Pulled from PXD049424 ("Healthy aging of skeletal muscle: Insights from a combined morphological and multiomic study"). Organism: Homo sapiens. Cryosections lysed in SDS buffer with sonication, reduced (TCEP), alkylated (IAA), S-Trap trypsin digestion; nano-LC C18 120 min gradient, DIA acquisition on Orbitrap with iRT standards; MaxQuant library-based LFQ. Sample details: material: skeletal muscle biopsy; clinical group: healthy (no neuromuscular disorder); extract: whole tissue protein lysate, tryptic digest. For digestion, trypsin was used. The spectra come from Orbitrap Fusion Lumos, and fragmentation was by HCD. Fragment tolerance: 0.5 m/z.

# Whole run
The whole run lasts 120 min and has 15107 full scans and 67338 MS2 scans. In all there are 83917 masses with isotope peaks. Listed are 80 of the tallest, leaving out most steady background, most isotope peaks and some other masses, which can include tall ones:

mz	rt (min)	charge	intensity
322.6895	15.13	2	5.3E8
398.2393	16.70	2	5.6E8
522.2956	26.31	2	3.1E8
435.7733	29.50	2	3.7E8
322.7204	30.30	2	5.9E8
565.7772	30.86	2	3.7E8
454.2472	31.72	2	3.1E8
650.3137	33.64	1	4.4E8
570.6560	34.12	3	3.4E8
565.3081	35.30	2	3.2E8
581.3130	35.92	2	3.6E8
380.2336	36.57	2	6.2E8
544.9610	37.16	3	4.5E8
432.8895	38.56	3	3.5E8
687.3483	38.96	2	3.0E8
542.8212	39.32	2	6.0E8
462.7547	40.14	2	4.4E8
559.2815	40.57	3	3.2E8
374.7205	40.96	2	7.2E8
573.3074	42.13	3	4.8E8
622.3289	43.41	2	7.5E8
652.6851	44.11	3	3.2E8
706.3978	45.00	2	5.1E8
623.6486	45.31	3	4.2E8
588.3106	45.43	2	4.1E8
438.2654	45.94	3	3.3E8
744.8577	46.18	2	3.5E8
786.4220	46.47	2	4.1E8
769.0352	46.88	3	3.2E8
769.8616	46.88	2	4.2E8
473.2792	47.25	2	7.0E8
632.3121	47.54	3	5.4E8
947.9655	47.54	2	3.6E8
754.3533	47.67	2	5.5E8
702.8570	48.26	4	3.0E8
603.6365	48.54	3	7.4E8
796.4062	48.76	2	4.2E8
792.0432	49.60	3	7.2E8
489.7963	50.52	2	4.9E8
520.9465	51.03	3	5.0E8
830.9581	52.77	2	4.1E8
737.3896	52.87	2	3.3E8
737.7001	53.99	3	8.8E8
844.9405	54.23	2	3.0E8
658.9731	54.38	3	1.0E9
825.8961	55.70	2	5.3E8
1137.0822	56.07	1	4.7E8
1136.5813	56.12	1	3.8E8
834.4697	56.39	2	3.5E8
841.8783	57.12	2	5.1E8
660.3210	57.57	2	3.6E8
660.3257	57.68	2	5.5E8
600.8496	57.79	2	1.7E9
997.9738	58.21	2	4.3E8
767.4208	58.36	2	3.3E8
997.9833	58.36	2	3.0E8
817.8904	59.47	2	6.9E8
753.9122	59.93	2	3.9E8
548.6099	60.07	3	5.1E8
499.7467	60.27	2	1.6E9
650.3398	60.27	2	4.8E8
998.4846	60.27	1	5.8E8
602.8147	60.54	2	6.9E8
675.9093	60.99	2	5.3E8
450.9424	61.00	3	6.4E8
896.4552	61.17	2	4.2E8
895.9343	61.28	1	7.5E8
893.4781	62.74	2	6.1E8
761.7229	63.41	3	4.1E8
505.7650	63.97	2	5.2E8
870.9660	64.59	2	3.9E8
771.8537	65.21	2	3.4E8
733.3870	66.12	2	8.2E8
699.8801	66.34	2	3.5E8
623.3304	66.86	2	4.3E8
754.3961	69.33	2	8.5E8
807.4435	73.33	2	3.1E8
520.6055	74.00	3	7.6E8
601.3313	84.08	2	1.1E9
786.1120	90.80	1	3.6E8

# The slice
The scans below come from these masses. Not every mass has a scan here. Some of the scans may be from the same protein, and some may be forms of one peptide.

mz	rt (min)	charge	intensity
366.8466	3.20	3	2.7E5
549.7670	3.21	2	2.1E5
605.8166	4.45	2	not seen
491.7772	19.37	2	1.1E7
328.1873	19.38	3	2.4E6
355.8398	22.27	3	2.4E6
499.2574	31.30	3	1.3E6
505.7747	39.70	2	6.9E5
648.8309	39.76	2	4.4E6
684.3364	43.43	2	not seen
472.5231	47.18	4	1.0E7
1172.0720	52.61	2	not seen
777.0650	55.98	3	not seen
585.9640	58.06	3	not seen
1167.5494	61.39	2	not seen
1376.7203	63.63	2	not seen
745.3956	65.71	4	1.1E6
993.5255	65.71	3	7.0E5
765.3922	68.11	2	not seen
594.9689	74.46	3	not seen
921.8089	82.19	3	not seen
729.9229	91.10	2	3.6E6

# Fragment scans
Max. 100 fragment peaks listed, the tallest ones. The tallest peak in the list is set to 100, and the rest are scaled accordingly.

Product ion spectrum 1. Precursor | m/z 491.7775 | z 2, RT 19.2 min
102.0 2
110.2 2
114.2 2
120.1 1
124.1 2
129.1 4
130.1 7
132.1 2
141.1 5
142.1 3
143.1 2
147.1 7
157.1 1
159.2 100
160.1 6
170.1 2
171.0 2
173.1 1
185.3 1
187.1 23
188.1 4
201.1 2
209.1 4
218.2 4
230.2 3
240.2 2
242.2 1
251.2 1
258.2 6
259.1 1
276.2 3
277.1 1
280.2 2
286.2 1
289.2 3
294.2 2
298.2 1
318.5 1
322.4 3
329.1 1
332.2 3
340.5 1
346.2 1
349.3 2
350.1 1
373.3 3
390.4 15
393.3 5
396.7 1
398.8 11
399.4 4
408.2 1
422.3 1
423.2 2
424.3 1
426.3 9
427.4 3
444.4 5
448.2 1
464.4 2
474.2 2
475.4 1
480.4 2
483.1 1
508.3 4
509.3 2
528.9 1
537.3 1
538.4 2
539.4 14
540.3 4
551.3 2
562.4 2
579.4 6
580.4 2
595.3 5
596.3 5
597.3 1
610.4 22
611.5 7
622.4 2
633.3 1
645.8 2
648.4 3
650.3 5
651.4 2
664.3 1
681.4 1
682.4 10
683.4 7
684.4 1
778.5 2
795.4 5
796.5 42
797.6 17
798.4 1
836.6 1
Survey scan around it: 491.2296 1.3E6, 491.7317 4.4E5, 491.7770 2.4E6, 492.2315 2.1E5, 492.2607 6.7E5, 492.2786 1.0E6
Likeliest peptide: SVWAIHAAK 99%
Peak labels: [(110.2, "immonium H"), (129.1, "y1-H2O"), (147.1, "y1"), (187.1, "b2"), (218.2, "y2"), (289.2, "y3"), (373.3, "b3"), (398.8, "y7 2+"), (426.3, "y4"), (427.4, "y4 isotope"), (444.4, "b4"), (539.4, "y5"), (540.3, "y5 isotope"), (610.4, "y6"), (611.5, "y6 isotope"), (778.5, "y7-H2O"), (796.5, "y7"), (797.6, "y7 isotope")]

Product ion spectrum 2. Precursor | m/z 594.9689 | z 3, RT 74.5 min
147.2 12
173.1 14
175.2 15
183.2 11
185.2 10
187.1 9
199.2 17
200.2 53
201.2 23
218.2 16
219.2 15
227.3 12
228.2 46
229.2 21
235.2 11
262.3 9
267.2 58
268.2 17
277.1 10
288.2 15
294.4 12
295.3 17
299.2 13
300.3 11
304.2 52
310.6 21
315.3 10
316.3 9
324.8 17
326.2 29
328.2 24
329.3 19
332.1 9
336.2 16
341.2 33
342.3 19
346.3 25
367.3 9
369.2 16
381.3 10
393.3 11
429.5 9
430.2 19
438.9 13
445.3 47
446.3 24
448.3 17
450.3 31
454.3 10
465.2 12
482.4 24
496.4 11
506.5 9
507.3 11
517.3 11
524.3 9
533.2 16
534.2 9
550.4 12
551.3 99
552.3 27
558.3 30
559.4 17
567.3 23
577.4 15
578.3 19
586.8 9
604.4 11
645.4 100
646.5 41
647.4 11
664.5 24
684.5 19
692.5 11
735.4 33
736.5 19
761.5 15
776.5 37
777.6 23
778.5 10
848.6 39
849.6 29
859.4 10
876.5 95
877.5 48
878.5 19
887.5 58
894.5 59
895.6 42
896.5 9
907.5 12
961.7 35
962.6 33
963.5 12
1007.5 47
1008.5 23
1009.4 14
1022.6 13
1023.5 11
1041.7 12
Likeliest peptide: (fo)-GIHNTPLDMMSIVQAK 85%; or another sequence or form 15%
Peak labels: [(147.2, "y1"), (199.2, "b2"), (200.2, "y2-H2O"), (218.2, "y2"), (324.8, "b6 2+"), (336.2, "b3"), (346.3, "y3"), (381.3, "b7 2+"), (438.9, "b8 2+"), (445.3, "y4"), (450.3, "b4"), (454.3, "y8 2+"), (551.3, "b5"), (552.3, "b5 isotope"), (558.3, "y5"), (645.4, "y6"), (646.5, "y6 isotope"), (761.5, "b7"), (776.5, "y7"), (777.6, "y7 isotope"), (876.5, "b8"), (877.5, "b8 isotope"), (907.5, "y8"), (1007.5, "b9"), (1008.5, "b9 isotope"), (1022.6, "y9")]

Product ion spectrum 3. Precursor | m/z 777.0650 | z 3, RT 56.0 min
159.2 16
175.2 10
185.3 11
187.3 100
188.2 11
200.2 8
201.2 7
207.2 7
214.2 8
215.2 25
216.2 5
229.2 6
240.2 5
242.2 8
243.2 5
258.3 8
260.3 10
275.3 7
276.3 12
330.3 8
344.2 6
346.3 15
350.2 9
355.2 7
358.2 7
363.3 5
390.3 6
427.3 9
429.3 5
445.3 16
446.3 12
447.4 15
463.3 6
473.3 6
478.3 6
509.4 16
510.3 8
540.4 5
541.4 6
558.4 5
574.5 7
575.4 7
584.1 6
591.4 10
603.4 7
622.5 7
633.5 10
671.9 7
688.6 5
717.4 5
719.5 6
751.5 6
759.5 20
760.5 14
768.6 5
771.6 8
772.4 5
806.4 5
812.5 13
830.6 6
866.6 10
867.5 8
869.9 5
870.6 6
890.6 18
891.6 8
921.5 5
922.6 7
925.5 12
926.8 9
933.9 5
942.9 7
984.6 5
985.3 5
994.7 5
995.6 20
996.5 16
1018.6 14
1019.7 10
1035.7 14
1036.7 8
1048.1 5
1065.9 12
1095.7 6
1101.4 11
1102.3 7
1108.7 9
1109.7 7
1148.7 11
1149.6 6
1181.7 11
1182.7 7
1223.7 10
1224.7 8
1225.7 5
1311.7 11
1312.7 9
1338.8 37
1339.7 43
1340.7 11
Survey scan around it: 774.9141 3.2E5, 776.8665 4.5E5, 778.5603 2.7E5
Likeliest peptide: KAYDLQSDNLYKSDLEWLK 99%
Peak labels: [(159.2, "immonium W"), (200.2, "b2"), (242.2, "y2-H2O"), (260.3, "y2"), (346.3, "b3-NH3"), (363.3, "b3"), (446.3, "y3"), (478.3, "b4"), (509.4, "b9-H2O 2+"), (558.4, "y4-NH3"), (591.4, "b5 or y9 2+"), (688.6, "y5"), (719.5, "b6"), (806.4, "b7"), (812.5, "b14-H2O 2+"), (890.6, "y7"), (891.6, "y7 isotope"), (921.5, "b8"), (926.8, "y15 2+"), (1018.6, "y8"), (1019.7, "y8 isotope"), (1035.7, "b17 2+ or b9"), (1065.9, "y17 2+"), (1101.4, "y18 2+"), (1148.7, "b10"), (1149.6, "b10 isotope"), (1181.7, "y9"), (1182.7, "y9 isotope"), (1311.7, "b11"), (1312.7, "b11 isotope")]

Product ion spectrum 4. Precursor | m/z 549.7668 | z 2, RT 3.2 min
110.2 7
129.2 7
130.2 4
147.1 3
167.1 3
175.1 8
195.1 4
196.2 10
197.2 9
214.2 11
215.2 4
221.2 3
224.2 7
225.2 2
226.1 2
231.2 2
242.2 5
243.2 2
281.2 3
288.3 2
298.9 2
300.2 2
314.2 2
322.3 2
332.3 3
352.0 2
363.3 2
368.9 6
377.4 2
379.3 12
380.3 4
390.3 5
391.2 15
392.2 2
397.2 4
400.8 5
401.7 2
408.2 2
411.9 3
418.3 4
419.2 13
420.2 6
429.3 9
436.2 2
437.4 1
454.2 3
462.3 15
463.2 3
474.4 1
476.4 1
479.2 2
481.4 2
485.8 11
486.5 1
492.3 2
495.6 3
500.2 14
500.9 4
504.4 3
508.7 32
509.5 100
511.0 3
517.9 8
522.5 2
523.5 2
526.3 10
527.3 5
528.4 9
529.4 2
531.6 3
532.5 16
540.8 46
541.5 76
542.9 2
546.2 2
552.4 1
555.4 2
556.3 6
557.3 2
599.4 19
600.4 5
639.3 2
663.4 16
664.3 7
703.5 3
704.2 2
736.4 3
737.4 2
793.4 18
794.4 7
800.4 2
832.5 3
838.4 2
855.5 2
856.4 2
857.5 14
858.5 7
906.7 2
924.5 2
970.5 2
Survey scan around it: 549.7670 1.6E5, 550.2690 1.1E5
Likeliest peptide: QLGHHM(ox)GFR 99%
Peak labels: [(110.2, "immonium H"), (175.1, "y1"), (214.2, "a2"), (224.2, "b2-H2O"), (242.2, "b2"), (281.2, "b3-H2O"), (322.3, "y2"), (379.3, "y3"), (380.3, "y3 isotope"), (400.8, "y6 2+"), (418.3, "b4-H2O"), (419.2, "b4-NH3"), (429.3, "y7 2+"), (436.2, "b4"), (485.8, "y8 2+"), (526.3, "y4"), (527.3, "y4 isotope"), (540.8, "prec-H2O 2+"), (556.3, "b5-NH3"), (557.3, "b5-NH3 isotope"), (663.4, "y5"), (664.3, "y5 isotope"), (703.5, "b6-NH3"), (800.4, "y6"), (857.5, "y7"), (858.5, "y7 isotope")]

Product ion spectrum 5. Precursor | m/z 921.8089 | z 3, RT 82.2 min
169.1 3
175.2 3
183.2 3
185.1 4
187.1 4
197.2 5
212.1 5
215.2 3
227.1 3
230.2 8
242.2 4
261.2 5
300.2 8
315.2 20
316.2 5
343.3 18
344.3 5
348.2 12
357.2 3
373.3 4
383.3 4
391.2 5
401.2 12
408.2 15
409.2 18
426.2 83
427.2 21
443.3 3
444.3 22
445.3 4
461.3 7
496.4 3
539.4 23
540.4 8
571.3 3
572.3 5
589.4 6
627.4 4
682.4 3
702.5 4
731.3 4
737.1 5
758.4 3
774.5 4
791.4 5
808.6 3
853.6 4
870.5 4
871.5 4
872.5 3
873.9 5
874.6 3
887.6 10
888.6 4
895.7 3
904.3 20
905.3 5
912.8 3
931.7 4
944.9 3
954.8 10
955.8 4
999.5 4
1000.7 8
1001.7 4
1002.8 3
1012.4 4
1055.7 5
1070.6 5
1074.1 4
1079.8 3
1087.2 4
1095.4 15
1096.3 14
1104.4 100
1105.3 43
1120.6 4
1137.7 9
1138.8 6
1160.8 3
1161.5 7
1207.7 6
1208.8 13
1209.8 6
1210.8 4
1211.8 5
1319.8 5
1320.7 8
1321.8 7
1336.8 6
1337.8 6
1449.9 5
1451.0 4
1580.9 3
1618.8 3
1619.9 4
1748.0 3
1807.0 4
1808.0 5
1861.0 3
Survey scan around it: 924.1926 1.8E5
Likeliest peptide: (fo)-SNITIPSDTPEMLQAHINALQISNK 90%
Peak labels: [(212.1, "b2-H2O"), (230.2, "b2"), (261.2, "y2"), (315.2, "a3"), (343.3, "b3"), (348.2, "y3"), (426.2, "b4-H2O"), (427.2, "b4-H2O isotope"), (444.3, "b4"), (445.3, "b4 isotope"), (461.3, "y4"), (539.4, "b5-H2O"), (589.4, "y5"), (702.5, "y6"), (887.6, "y8"), (888.6, "y8 isotope"), (904.3, "y16 2+"), (954.8, "y17 2+"), (1000.7, "y9"), (1001.7, "y9 isotope"), (1055.7, "y19 2+"), (1095.4, "y20-H2O 2+"), (1104.4, "y20 2+"), (1137.7, "y10"), (1138.8, "y10 isotope"), (1160.8, "y21 2+"), (1208.8, "y11"), (1209.8, "y11 isotope"), (1319.8, "y12-NH3"), (1336.8, "y12"), (1337.8, "y12 isotope"), (1449.9, "y13"), (1451.0, "y13 isotope"), (1580.9, "y14"), (1807.0, "y16"), (1808.0, "y16 isotope")]

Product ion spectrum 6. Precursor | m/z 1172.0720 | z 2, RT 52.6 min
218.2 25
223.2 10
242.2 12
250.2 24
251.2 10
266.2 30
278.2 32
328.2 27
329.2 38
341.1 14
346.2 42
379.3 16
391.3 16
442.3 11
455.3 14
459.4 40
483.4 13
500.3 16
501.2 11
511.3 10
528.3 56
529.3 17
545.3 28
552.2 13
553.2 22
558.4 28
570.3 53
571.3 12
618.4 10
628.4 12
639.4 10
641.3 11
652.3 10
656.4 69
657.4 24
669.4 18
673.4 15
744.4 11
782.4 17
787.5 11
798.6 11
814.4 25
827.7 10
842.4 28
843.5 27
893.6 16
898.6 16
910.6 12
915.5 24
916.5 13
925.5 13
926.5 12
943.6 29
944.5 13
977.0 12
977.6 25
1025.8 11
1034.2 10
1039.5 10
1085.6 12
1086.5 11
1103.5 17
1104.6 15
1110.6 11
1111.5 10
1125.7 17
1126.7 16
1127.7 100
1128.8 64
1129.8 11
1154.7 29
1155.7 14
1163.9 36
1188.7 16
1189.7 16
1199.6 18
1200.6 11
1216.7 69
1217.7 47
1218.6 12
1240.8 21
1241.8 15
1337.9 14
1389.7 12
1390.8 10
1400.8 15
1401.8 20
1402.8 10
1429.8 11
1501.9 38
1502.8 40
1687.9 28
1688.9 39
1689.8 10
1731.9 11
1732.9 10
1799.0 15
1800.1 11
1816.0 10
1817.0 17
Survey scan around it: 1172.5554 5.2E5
Likeliest peptide: NYLHQWTC(cam)LPDQNDVIQAK 90%
Peak labels: [(218.2, "y2"), (250.2, "a2"), (278.2, "b2"), (328.2, "y3-H2O"), (346.2, "y3"), (391.3, "b3"), (442.3, "y4-NH3"), (459.4, "y4"), (500.3, "a4"), (511.3, "b4-NH3"), (528.3, "b4"), (529.3, "b4 isotope"), (558.4, "y5"), (628.4, "a5"), (639.4, "b5-NH3"), (656.4, "b5"), (657.4, "b5 isotope"), (673.4, "y6"), (787.5, "y7"), (814.4, "a6"), (842.4, "b6"), (898.6, "y8-NH3"), (915.5, "y8"), (916.5, "y8 isotope"), (925.5, "b7-H2O"), (943.6, "b7"), (944.5, "b7 isotope"), (1085.6, "b8-H2O"), (1103.5, "b8"), (1104.6, "b8 isotope"), (1110.6, "y10-NH3"), (1127.7, "y10"), (1128.8, "y10 isotope"), (1199.6, "b9-NH3"), (1200.6, "b9-NH3 isotope"), (1216.7, "b9"), (1217.7, "b9 isotope"), (1240.8, "y11"), (1241.8, "y11 isotope"), (1400.8, "y12"), (1501.9, "y13"), (1502.8, "y13 isotope"), (1687.9, "y14"), (1816.0, "y15")]

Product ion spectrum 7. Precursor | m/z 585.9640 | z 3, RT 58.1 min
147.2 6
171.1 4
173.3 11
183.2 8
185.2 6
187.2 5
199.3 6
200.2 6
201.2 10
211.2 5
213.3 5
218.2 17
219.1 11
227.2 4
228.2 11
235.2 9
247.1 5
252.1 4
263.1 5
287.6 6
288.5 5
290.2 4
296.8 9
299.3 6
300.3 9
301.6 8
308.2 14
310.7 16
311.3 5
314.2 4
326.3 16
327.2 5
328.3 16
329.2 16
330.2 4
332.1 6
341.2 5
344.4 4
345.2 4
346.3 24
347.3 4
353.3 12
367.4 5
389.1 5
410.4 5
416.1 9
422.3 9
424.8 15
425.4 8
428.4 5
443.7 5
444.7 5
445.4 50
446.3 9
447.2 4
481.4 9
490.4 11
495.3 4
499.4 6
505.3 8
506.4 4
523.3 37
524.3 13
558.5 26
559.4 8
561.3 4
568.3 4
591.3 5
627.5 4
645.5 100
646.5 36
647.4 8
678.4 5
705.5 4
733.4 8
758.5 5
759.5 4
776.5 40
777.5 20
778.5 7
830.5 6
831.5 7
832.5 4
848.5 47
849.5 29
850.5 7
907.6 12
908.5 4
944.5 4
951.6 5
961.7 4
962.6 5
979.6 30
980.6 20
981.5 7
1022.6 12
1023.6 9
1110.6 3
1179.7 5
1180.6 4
Likeliest peptide: GIHNTPLDMMSIVQAK picked at isotope +1 90%
Peak labels: [(147.2, "y1"), (171.1, "b2"), (201.2, "y2-NH3"), (218.2, "y2"), (308.2, "b3"), (310.7, "b6 2+"), (328.3, "y3-H2O"), (329.2, "y3-NH3"), (346.3, "y3"), (422.3, "b4"), (424.8, "b8 2+"), (428.4, "y4-NH3"), (445.4, "y4"), (446.3, "y4 isotope"), (481.4, "b9-H2O 2+"), (490.4, "b9 2+"), (505.3, "b5-H2O"), (523.3, "b5"), (524.3, "b5 isotope"), (558.5, "y5"), (559.4, "y5 isotope"), (568.3, "y10 2+"), (627.5, "y6-H2O"), (645.5, "y6"), (646.5, "y6 isotope"), (733.4, "b7"), (758.5, "y7-H2O"), (776.5, "y7"), (777.5, "y7 isotope"), (830.5, "b8-H2O"), (848.5, "b8"), (907.6, "y8"), (908.5, "y8 isotope"), (962.6, "b9-NH3"), (979.6, "b9"), (980.6, "b9 isotope"), (1022.6, "y9"), (1023.6, "y9 isotope"), (1110.6, "b10"), (1179.7, "b11-H2O")]

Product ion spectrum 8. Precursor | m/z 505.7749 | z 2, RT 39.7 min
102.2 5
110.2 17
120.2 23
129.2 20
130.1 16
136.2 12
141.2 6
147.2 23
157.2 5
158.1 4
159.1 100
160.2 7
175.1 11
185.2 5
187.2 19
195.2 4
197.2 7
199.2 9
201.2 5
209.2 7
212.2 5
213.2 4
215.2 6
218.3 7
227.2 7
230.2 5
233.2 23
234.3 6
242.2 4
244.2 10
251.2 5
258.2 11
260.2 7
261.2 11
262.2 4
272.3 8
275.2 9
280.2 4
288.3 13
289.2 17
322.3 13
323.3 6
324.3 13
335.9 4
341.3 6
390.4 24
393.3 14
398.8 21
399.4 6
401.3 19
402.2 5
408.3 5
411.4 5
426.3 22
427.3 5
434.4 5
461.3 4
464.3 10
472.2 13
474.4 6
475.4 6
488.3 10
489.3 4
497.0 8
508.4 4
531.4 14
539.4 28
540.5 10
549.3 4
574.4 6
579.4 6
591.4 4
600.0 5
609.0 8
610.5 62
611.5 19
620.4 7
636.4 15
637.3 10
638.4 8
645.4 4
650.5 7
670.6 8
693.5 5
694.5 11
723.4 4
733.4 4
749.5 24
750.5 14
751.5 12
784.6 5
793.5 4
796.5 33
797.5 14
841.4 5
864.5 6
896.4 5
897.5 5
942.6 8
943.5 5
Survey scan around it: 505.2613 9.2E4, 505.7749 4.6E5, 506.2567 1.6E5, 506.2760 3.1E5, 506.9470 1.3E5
Compared with scan 1, this peptide measures about 27.99 Da heavier. Recurring here: scan 1's y1, y2, y3, y4, y5, y6, y7 and y7 2+. Moved by the same mass: scan 1's b2 to 215.2, b3 to 401.3, b4 to 472.2.
Likeliest peptide: (fo)-SVWAIHAAK 85%; or another sequence or form 15%
Peak labels: [(110.2, "immonium H"), (129.2, "y1-H2O"), (147.2, "y1"), (159.1, "immonium W"), (187.2, "a2"), (197.2, "b2-H2O"), (201.2, "y2-NH3"), (215.2, "b2"), (218.3, "y2"), (272.3, "y3-NH3"), (289.2, "y3"), (398.8, "y7 2+"), (401.3, "b3"), (402.2, "b3 isotope"), (408.3, "y4-H2O"), (426.3, "y4"), (427.3, "y4 isotope"), (472.2, "b4"), (539.4, "y5"), (540.5, "y5 isotope"), (610.5, "y6"), (611.5, "y6 isotope"), (694.5, "a6"), (793.5, "b7"), (796.5, "y7"), (797.5, "y7 isotope"), (864.5, "b8")]

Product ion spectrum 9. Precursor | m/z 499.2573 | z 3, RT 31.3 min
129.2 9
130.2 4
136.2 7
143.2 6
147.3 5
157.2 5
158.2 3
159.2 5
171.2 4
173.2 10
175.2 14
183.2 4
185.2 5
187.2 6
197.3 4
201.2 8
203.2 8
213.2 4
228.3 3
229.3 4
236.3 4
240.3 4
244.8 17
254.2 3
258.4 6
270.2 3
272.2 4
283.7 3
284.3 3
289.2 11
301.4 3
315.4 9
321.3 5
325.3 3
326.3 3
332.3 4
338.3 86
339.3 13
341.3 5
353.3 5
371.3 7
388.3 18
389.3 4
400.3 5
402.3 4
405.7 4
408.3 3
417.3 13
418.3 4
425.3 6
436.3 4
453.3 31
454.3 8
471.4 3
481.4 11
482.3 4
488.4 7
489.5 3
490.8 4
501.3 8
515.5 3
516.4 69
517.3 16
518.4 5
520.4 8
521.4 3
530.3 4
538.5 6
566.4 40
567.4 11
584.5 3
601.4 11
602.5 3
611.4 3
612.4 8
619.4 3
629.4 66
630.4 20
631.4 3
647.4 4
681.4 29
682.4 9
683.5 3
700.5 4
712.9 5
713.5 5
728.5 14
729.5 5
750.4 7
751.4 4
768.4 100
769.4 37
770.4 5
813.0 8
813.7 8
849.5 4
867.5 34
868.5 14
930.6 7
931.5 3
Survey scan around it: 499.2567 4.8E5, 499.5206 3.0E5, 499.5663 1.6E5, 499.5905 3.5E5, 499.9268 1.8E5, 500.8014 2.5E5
Likeliest peptide: KC(cam)QVLVSDIDYR 99%
Peak labels: [(136.2, "immonium Y"), (175.2, "y1"), (272.2, "b2-NH3"), (289.2, "b2"), (315.4, "b5 2+"), (321.3, "y2-NH3"), (338.3, "y2"), (408.3, "b7 2+"), (417.3, "b3"), (418.3, "b3 isotope"), (453.3, "y3"), (454.3, "y3 isotope"), (516.4, "b4"), (517.3, "b4 isotope"), (566.4, "y4"), (567.4, "y4 isotope"), (601.4, "a5"), (611.4, "b5-H2O"), (612.4, "b5-NH3"), (629.4, "b5"), (630.4, "b5 isotope"), (681.4, "y5"), (682.4, "y5 isotope"), (728.5, "b6"), (729.5, "b6 isotope"), (768.4, "y6"), (769.4, "y6 isotope"), (867.5, "y7"), (868.5, "y7 isotope"), (930.6, "b8"), (931.5, "b8 isotope")]

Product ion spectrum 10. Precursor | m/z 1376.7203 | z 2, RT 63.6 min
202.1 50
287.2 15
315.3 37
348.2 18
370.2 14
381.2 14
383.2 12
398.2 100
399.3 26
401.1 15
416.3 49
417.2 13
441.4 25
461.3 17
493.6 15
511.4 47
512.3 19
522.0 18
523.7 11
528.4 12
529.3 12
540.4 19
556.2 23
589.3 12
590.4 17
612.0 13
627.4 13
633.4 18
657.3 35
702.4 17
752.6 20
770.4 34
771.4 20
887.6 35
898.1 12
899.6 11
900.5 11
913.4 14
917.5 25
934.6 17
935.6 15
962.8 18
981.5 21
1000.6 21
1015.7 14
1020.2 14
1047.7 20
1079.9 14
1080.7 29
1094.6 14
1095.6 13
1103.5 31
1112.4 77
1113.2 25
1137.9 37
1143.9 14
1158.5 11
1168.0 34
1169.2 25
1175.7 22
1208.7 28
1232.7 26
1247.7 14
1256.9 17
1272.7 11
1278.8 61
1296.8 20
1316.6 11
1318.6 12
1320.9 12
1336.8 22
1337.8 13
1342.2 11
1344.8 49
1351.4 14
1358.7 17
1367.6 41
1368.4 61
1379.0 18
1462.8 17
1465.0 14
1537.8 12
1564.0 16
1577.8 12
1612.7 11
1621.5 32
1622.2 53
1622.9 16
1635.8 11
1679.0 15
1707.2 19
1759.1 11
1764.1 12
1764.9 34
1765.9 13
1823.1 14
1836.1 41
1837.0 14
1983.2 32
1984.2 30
Likeliest peptide: SNITIPSDTPEM(ox)LQAHINALQISNK picked at isotope +1 75%; or SNITIPSDTP(ox)EMLQAHINALQISNK picked at isotope +1 10%; or another sequence or form 15%
The doubt is over which residue is modified.
Peak labels for the first candidate: [(202.1, "b2"), (287.2, "a3"), (315.3, "b3"), (348.2, "y3"), (416.3, "b4"), (417.2, "b4 isotope"), (461.3, "y4"), (511.4, "b5-H2O"), (589.3, "y5"), (702.4, "y6"), (887.6, "y8"), (962.8, "y17 2+"), (1000.6, "y9"), (1020.2, "y18 2+"), (1112.4, "y20 2+"), (1137.9, "y10"), (1208.7, "y11"), (1336.8, "y12"), (1337.8, "y12 isotope"), (1367.6, "prec-H2O 2+"), (1823.1, "y16")]

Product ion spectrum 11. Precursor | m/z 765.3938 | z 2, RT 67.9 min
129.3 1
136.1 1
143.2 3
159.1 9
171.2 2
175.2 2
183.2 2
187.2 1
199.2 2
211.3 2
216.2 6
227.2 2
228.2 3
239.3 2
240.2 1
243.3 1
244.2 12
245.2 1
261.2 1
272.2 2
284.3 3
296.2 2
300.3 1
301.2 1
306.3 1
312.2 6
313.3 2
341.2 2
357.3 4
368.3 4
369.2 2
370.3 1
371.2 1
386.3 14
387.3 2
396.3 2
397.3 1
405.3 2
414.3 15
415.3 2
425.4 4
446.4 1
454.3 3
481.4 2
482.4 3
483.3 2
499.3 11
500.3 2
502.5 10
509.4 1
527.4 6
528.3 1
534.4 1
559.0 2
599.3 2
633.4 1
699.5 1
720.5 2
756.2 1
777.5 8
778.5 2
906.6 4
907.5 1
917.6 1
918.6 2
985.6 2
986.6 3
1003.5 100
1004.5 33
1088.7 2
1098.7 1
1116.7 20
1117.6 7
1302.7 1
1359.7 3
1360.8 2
Likeliest peptide: GIGWLPEGSVEVMR 99%
Peak labels: [(143.2, "a2"), (159.1, "immonium W"), (171.2, "b2"), (175.2, "y1"), (228.2, "b3"), (306.3, "y2"), (386.3, "a4"), (414.3, "b4"), (415.3, "b4 isotope"), (499.3, "a5"), (502.5, "y9 2+"), (527.4, "b5"), (528.3, "b5 isotope"), (534.4, "y4"), (559.0, "y10 2+"), (633.4, "y5"), (720.5, "y6"), (777.5, "y7"), (778.5, "y7 isotope"), (906.6, "y8"), (907.5, "y8 isotope"), (985.6, "y9-H2O"), (986.6, "y9-NH3"), (1003.5, "y9"), (1004.5, "y9 isotope"), (1116.7, "y10"), (1117.6, "y10 isotope"), (1359.7, "y12"), (1360.8, "y12 isotope")]

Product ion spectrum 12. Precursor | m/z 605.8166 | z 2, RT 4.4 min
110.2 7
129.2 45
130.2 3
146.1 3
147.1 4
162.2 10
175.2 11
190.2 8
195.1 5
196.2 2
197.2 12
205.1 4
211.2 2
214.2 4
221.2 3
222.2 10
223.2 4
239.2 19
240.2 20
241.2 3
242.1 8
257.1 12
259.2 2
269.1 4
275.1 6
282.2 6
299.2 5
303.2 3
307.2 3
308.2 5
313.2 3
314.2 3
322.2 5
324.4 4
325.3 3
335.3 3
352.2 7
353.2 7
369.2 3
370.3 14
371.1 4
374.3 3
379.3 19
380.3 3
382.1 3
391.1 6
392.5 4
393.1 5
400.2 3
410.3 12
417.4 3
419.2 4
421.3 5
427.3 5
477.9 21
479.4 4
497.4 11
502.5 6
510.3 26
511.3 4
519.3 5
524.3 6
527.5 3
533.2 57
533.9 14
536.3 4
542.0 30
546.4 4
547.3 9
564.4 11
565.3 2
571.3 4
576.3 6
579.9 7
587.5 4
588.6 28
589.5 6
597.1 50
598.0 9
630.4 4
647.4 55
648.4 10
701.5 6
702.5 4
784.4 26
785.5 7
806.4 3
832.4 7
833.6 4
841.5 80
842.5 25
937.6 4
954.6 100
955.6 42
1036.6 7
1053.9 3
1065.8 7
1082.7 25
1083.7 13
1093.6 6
Against scan 4, the neutral mass is about 112.10 Da heavier. Recurring here: that scan's y1, y2 and y3. Moved by the same mass, divided by the ion's charge: that scan's y8 2+ to 542.0 (y9 2+ here).
Likeliest peptide: KQLGHHMGFR 99%
Peak labels: [(110.2, "immonium H"), (175.2, "y1"), (239.2, "b2-H2O"), (240.2, "b2-NH3"), (257.1, "b2"), (322.2, "y2"), (352.2, "b3-H2O"), (370.3, "b3"), (371.1, "b3 isotope"), (379.3, "y3"), (380.3, "y3 isotope"), (410.3, "b4-NH3"), (427.3, "b4"), (477.9, "y8 2+"), (510.3, "y4"), (511.3, "y4 isotope"), (542.0, "y9 2+"), (546.4, "b5-H2O"), (547.3, "b5-NH3"), (564.4, "b5"), (565.3, "b5 isotope"), (597.1, "prec-H2O 2+"), (647.4, "y5"), (648.4, "y5 isotope"), (701.5, "b6"), (784.4, "y6"), (785.5, "y6 isotope"), (832.4, "b7"), (833.6, "b7 isotope"), (841.5, "y7"), (842.5, "y7 isotope"), (937.6, "y8-NH3"), (954.6, "y8"), (955.6, "y8 isotope"), (1036.6, "b9"), (1082.7, "y9"), (1083.7, "y9 isotope")]

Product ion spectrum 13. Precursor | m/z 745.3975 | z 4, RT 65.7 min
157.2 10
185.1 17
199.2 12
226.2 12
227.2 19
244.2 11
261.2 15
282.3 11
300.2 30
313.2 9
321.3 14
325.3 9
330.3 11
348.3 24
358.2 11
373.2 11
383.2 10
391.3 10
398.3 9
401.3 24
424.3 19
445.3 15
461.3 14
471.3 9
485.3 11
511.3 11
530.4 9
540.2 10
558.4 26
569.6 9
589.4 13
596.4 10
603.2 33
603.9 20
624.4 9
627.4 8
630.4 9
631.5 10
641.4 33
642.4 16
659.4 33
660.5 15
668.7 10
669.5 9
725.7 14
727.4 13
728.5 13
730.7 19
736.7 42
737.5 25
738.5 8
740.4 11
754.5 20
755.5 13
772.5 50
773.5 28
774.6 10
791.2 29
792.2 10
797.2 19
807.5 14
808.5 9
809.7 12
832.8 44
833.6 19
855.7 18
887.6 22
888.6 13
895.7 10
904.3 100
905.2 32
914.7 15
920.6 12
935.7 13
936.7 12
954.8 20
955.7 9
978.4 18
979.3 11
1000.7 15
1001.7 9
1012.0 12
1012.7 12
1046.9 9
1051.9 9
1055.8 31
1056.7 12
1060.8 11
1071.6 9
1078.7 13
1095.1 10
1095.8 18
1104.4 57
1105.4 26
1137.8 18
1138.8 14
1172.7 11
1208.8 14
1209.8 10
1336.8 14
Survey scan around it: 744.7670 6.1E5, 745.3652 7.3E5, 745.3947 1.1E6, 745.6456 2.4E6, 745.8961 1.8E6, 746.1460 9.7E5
Compared with scan 5, the neutral mass is about 215.16 Da heavier. The peaks in common include that scan's y9, y10, y11, y12, y16 2+, y17 2+, y19 2+ and y20 2+. Shifted by that mass: that scan's b2 to 445.3 (b4 here), b3 to 558.4 (b5 here), b4 to 659.4 (b6 here).
Likeliest peptide: DKSNITIPSDTPEMLQAHINALQISNK 90%
Peak labels: [(226.2, "b2-H2O"), (227.2, "b2-NH3"), (244.2, "b2"), (261.2, "y2"), (313.2, "b3-H2O"), (330.3, "b6 2+ or y3-H2O"), (348.3, "y3"), (445.3, "b4"), (461.3, "y4"), (530.4, "a5"), (558.4, "b5"), (589.4, "y5"), (603.2, "y16 3+"), (641.4, "b6-H2O"), (659.4, "b6"), (660.5, "b6 isotope"), (725.7, "y13 2+"), (736.7, "y20 3+"), (754.5, "b7-H2O"), (772.5, "b7"), (773.5, "y7"), (774.6, "y7 isotope"), (791.2, "y14 2+"), (855.7, "y15 2+"), (887.6, "y8"), (888.6, "y8 isotope"), (904.3, "y16 2+"), (954.8, "y17 2+"), (1000.7, "y9"), (1001.7, "y9 isotope"), (1012.0, "y18 2+"), (1046.9, "b19 2+ or y19-H2O 2+"), (1055.8, "y19 2+"), (1071.6, "b10"), (1104.4, "y20 2+"), (1137.8, "y10"), (1138.8, "y10 isotope"), (1172.7, "b11"), (1208.8, "y11"), (1209.8, "y11 isotope"), (1336.8, "y12")]

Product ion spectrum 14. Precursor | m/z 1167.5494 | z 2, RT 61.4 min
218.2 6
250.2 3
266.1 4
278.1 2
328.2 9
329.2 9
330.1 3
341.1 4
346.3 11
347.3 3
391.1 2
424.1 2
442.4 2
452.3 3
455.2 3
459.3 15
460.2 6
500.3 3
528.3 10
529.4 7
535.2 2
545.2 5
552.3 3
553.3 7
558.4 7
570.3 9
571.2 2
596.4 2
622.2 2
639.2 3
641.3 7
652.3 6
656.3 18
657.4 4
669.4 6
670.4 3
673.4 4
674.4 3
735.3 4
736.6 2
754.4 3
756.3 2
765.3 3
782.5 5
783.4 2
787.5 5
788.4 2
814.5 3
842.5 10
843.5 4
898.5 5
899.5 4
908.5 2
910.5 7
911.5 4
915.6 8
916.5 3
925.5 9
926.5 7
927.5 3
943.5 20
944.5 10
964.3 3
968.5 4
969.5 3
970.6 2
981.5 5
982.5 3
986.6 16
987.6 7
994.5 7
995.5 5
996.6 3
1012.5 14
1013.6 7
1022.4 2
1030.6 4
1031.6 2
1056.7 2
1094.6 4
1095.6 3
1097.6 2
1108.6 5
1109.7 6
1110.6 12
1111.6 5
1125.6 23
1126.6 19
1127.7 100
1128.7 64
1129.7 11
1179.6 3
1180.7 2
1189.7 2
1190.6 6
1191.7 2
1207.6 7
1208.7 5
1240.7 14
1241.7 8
Compared with scan 6, the neutral mass is about 9.05 Da lighter. The peaks in common include scan 6's y3, y4, y5, y6, y7, y8, y10 and y11. Shifted by that mass: scan 6's b9 to 1207.6.
Likeliest peptide: NYLHQWTC(triox)LPDQNDVIQAK 90%
Peak labels: [(218.2, "y2"), (250.2, "a2"), (278.1, "b2"), (328.2, "y3-H2O"), (329.2, "y3-NH3"), (346.3, "y3"), (442.4, "y4-NH3"), (459.3, "y4"), (460.2, "y4 isotope"), (500.3, "a4"), (528.3, "b4"), (558.4, "y5"), (656.3, "b5"), (657.4, "b5 isotope"), (673.4, "y6"), (787.5, "y7"), (788.4, "y7 isotope"), (814.5, "a6"), (842.5, "b6"), (843.5, "b6 isotope"), (915.6, "y8"), (916.5, "y8 isotope"), (925.5, "b7-H2O"), (943.5, "b7"), (944.5, "b7 isotope"), (1012.5, "y9-H2O"), (1030.6, "y9"), (1031.6, "y9 isotope"), (1109.7, "y10-H2O"), (1110.6, "y10-NH3 or y18 2+"), (1127.7, "y10"), (1128.7, "y10 isotope"), (1179.6, "a9"), (1189.7, "b9-H2O"), (1190.6, "b9-NH3"), (1191.7, "b9-NH3 isotope"), (1207.6, "b9"), (1208.7, "b9 isotope"), (1240.7, "y11"), (1241.7, "y11 isotope")]

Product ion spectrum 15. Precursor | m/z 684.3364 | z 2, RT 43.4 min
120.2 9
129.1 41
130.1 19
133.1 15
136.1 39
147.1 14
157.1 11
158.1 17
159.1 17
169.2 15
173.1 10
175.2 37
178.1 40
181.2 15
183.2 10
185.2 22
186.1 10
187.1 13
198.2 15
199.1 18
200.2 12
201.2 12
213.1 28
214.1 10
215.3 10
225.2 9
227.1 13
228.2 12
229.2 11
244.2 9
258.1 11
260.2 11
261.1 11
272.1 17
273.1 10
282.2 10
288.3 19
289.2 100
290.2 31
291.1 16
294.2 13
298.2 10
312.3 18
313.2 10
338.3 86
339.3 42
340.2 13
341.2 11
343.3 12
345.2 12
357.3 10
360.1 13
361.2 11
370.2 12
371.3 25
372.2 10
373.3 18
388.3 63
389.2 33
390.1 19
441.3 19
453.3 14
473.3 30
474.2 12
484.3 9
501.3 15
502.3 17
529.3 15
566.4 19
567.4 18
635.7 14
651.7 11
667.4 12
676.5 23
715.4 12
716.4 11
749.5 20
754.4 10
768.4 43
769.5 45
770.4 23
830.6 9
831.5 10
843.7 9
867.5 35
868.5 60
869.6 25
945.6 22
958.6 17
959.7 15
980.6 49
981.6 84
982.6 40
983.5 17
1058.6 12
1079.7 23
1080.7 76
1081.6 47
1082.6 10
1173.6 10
Relative to scan 9, the neutral mass is about 128.09 Da lighter. The peaks in common include scan 9's y1, y2, y3, y4, y6 and y7. Shifted by that mass: scan 9's b3 to 289.2 (b2 here), b4 to 388.3 (b3 here), b5 to 501.3 (b4 here).
Likeliest peptide: C(cam)QVLVSDIDYR 99%
Peak labels: [(133.1, "a1"), (136.1, "immonium Y"), (157.1, "y1-H2O"), (158.1, "y1-NH3"), (175.2, "y1"), (261.1, "a2"), (272.1, "b2-NH3"), (289.2, "b2"), (338.3, "y2"), (370.2, "b3-H2O"), (371.3, "b3-NH3"), (388.3, "b3"), (453.3, "y3"), (473.3, "a4"), (484.3, "b4-NH3"), (501.3, "b4"), (566.4, "y4"), (768.4, "y6"), (867.5, "y7"), (980.6, "y8"), (1079.7, "y9")]

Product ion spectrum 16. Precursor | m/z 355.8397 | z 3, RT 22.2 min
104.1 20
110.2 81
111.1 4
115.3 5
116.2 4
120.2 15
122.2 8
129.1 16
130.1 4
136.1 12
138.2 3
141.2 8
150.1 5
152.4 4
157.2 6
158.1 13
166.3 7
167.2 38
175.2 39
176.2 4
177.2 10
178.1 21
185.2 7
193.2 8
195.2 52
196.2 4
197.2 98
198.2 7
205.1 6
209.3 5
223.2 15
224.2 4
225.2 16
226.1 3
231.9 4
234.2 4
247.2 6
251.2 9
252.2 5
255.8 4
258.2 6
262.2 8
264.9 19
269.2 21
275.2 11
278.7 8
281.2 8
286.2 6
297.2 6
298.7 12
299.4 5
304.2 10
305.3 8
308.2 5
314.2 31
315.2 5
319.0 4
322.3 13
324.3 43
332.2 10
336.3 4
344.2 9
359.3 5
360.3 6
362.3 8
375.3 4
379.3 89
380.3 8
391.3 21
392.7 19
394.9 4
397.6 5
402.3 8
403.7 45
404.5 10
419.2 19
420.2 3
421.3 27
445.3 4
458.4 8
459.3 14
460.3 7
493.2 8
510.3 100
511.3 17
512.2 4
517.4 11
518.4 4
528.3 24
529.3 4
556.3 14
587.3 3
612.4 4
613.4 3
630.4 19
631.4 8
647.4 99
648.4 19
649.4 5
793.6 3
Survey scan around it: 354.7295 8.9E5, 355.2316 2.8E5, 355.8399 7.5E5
Relative to scan 4, the neutral mass is about 33.02 Da lighter. The peaks in common include that scan's y1, y2 and y3.
Likeliest peptide: (pyro)-QLGHHMGFR 99%
Peak labels: [(104.1, "immonium M"), (110.2, "immonium H"), (120.2, "immonium F"), (157.2, "y1-H2O"), (158.1, "y1-NH3"), (175.2, "y1"), (197.2, "a2"), (225.2, "b2"), (255.8, "y4 2+"), (278.7, "b5 2+"), (304.2, "y2-H2O"), (322.3, "y2"), (324.3, "y5 2+"), (344.2, "b6 2+"), (362.3, "y3-NH3"), (379.3, "y3"), (380.3, "y3 isotope"), (392.7, "y6 2+"), (419.2, "b4"), (420.2, "b4 isotope"), (421.3, "y7 2+"), (493.2, "y4-NH3"), (510.3, "y4"), (511.3, "y4 isotope"), (556.3, "b5"), (647.4, "y5"), (648.4, "y5 isotope")]

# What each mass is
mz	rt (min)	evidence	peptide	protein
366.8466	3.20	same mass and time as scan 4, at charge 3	QLGHHM(ox)GFR	NEB
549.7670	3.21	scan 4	QLGHHM(ox)GFR	NEB
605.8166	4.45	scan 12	KQLGHHMGFR	NEB
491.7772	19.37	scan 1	SVWAIHAAK	NEB
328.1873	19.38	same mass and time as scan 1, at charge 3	SVWAIHAAK	NEB
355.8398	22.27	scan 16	(pyro)-QLGHHMGFR	NEB
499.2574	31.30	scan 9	KC(cam)QVLVSDIDYR	NEB
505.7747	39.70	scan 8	(fo)-SVWAIHAAK	NEB
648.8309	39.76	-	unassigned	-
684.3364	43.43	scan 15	C(cam)QVLVSDIDYR	NEB
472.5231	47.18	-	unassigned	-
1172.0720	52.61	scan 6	NYLHQWTC(cam)LPDQNDVIQAK	NEB
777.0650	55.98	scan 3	KAYDLQSDNLYKSDLEWLK	NEB
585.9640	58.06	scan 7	GIHNTPLDMMSIVQAK picked at isotope +1	NEB
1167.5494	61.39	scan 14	NYLHQWTC(triox)LPDQNDVIQAK	NEB
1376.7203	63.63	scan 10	SNITIPSDTPEM(ox)LQAHINALQISNK picked at isotope +1 (site uncertain)	NEB
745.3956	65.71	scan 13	DKSNITIPSDTPEMLQAHINALQISNK	NEB
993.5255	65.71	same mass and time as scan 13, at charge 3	DKSNITIPSDTPEMLQAHINALQISNK	NEB
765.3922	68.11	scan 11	GIGWLPEGSVEVMR	NEB
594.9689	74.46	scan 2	(fo)-GIHNTPLDMMSIVQAK	NEB
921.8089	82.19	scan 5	(fo)-SNITIPSDTPEMLQAHINALQISNK	NEB
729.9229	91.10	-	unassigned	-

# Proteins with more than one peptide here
- Scans 1, 2, 3, 4, 5, 6, 7, 8, 9, 10, 11, 12, 13, 14, 15 and 16: 11 peptides of Nebulin (NEB, P20929). These scans cover residues 4188-4214, 4258-4267, 4275-4283 and 4299-4378 of its 8525 residues.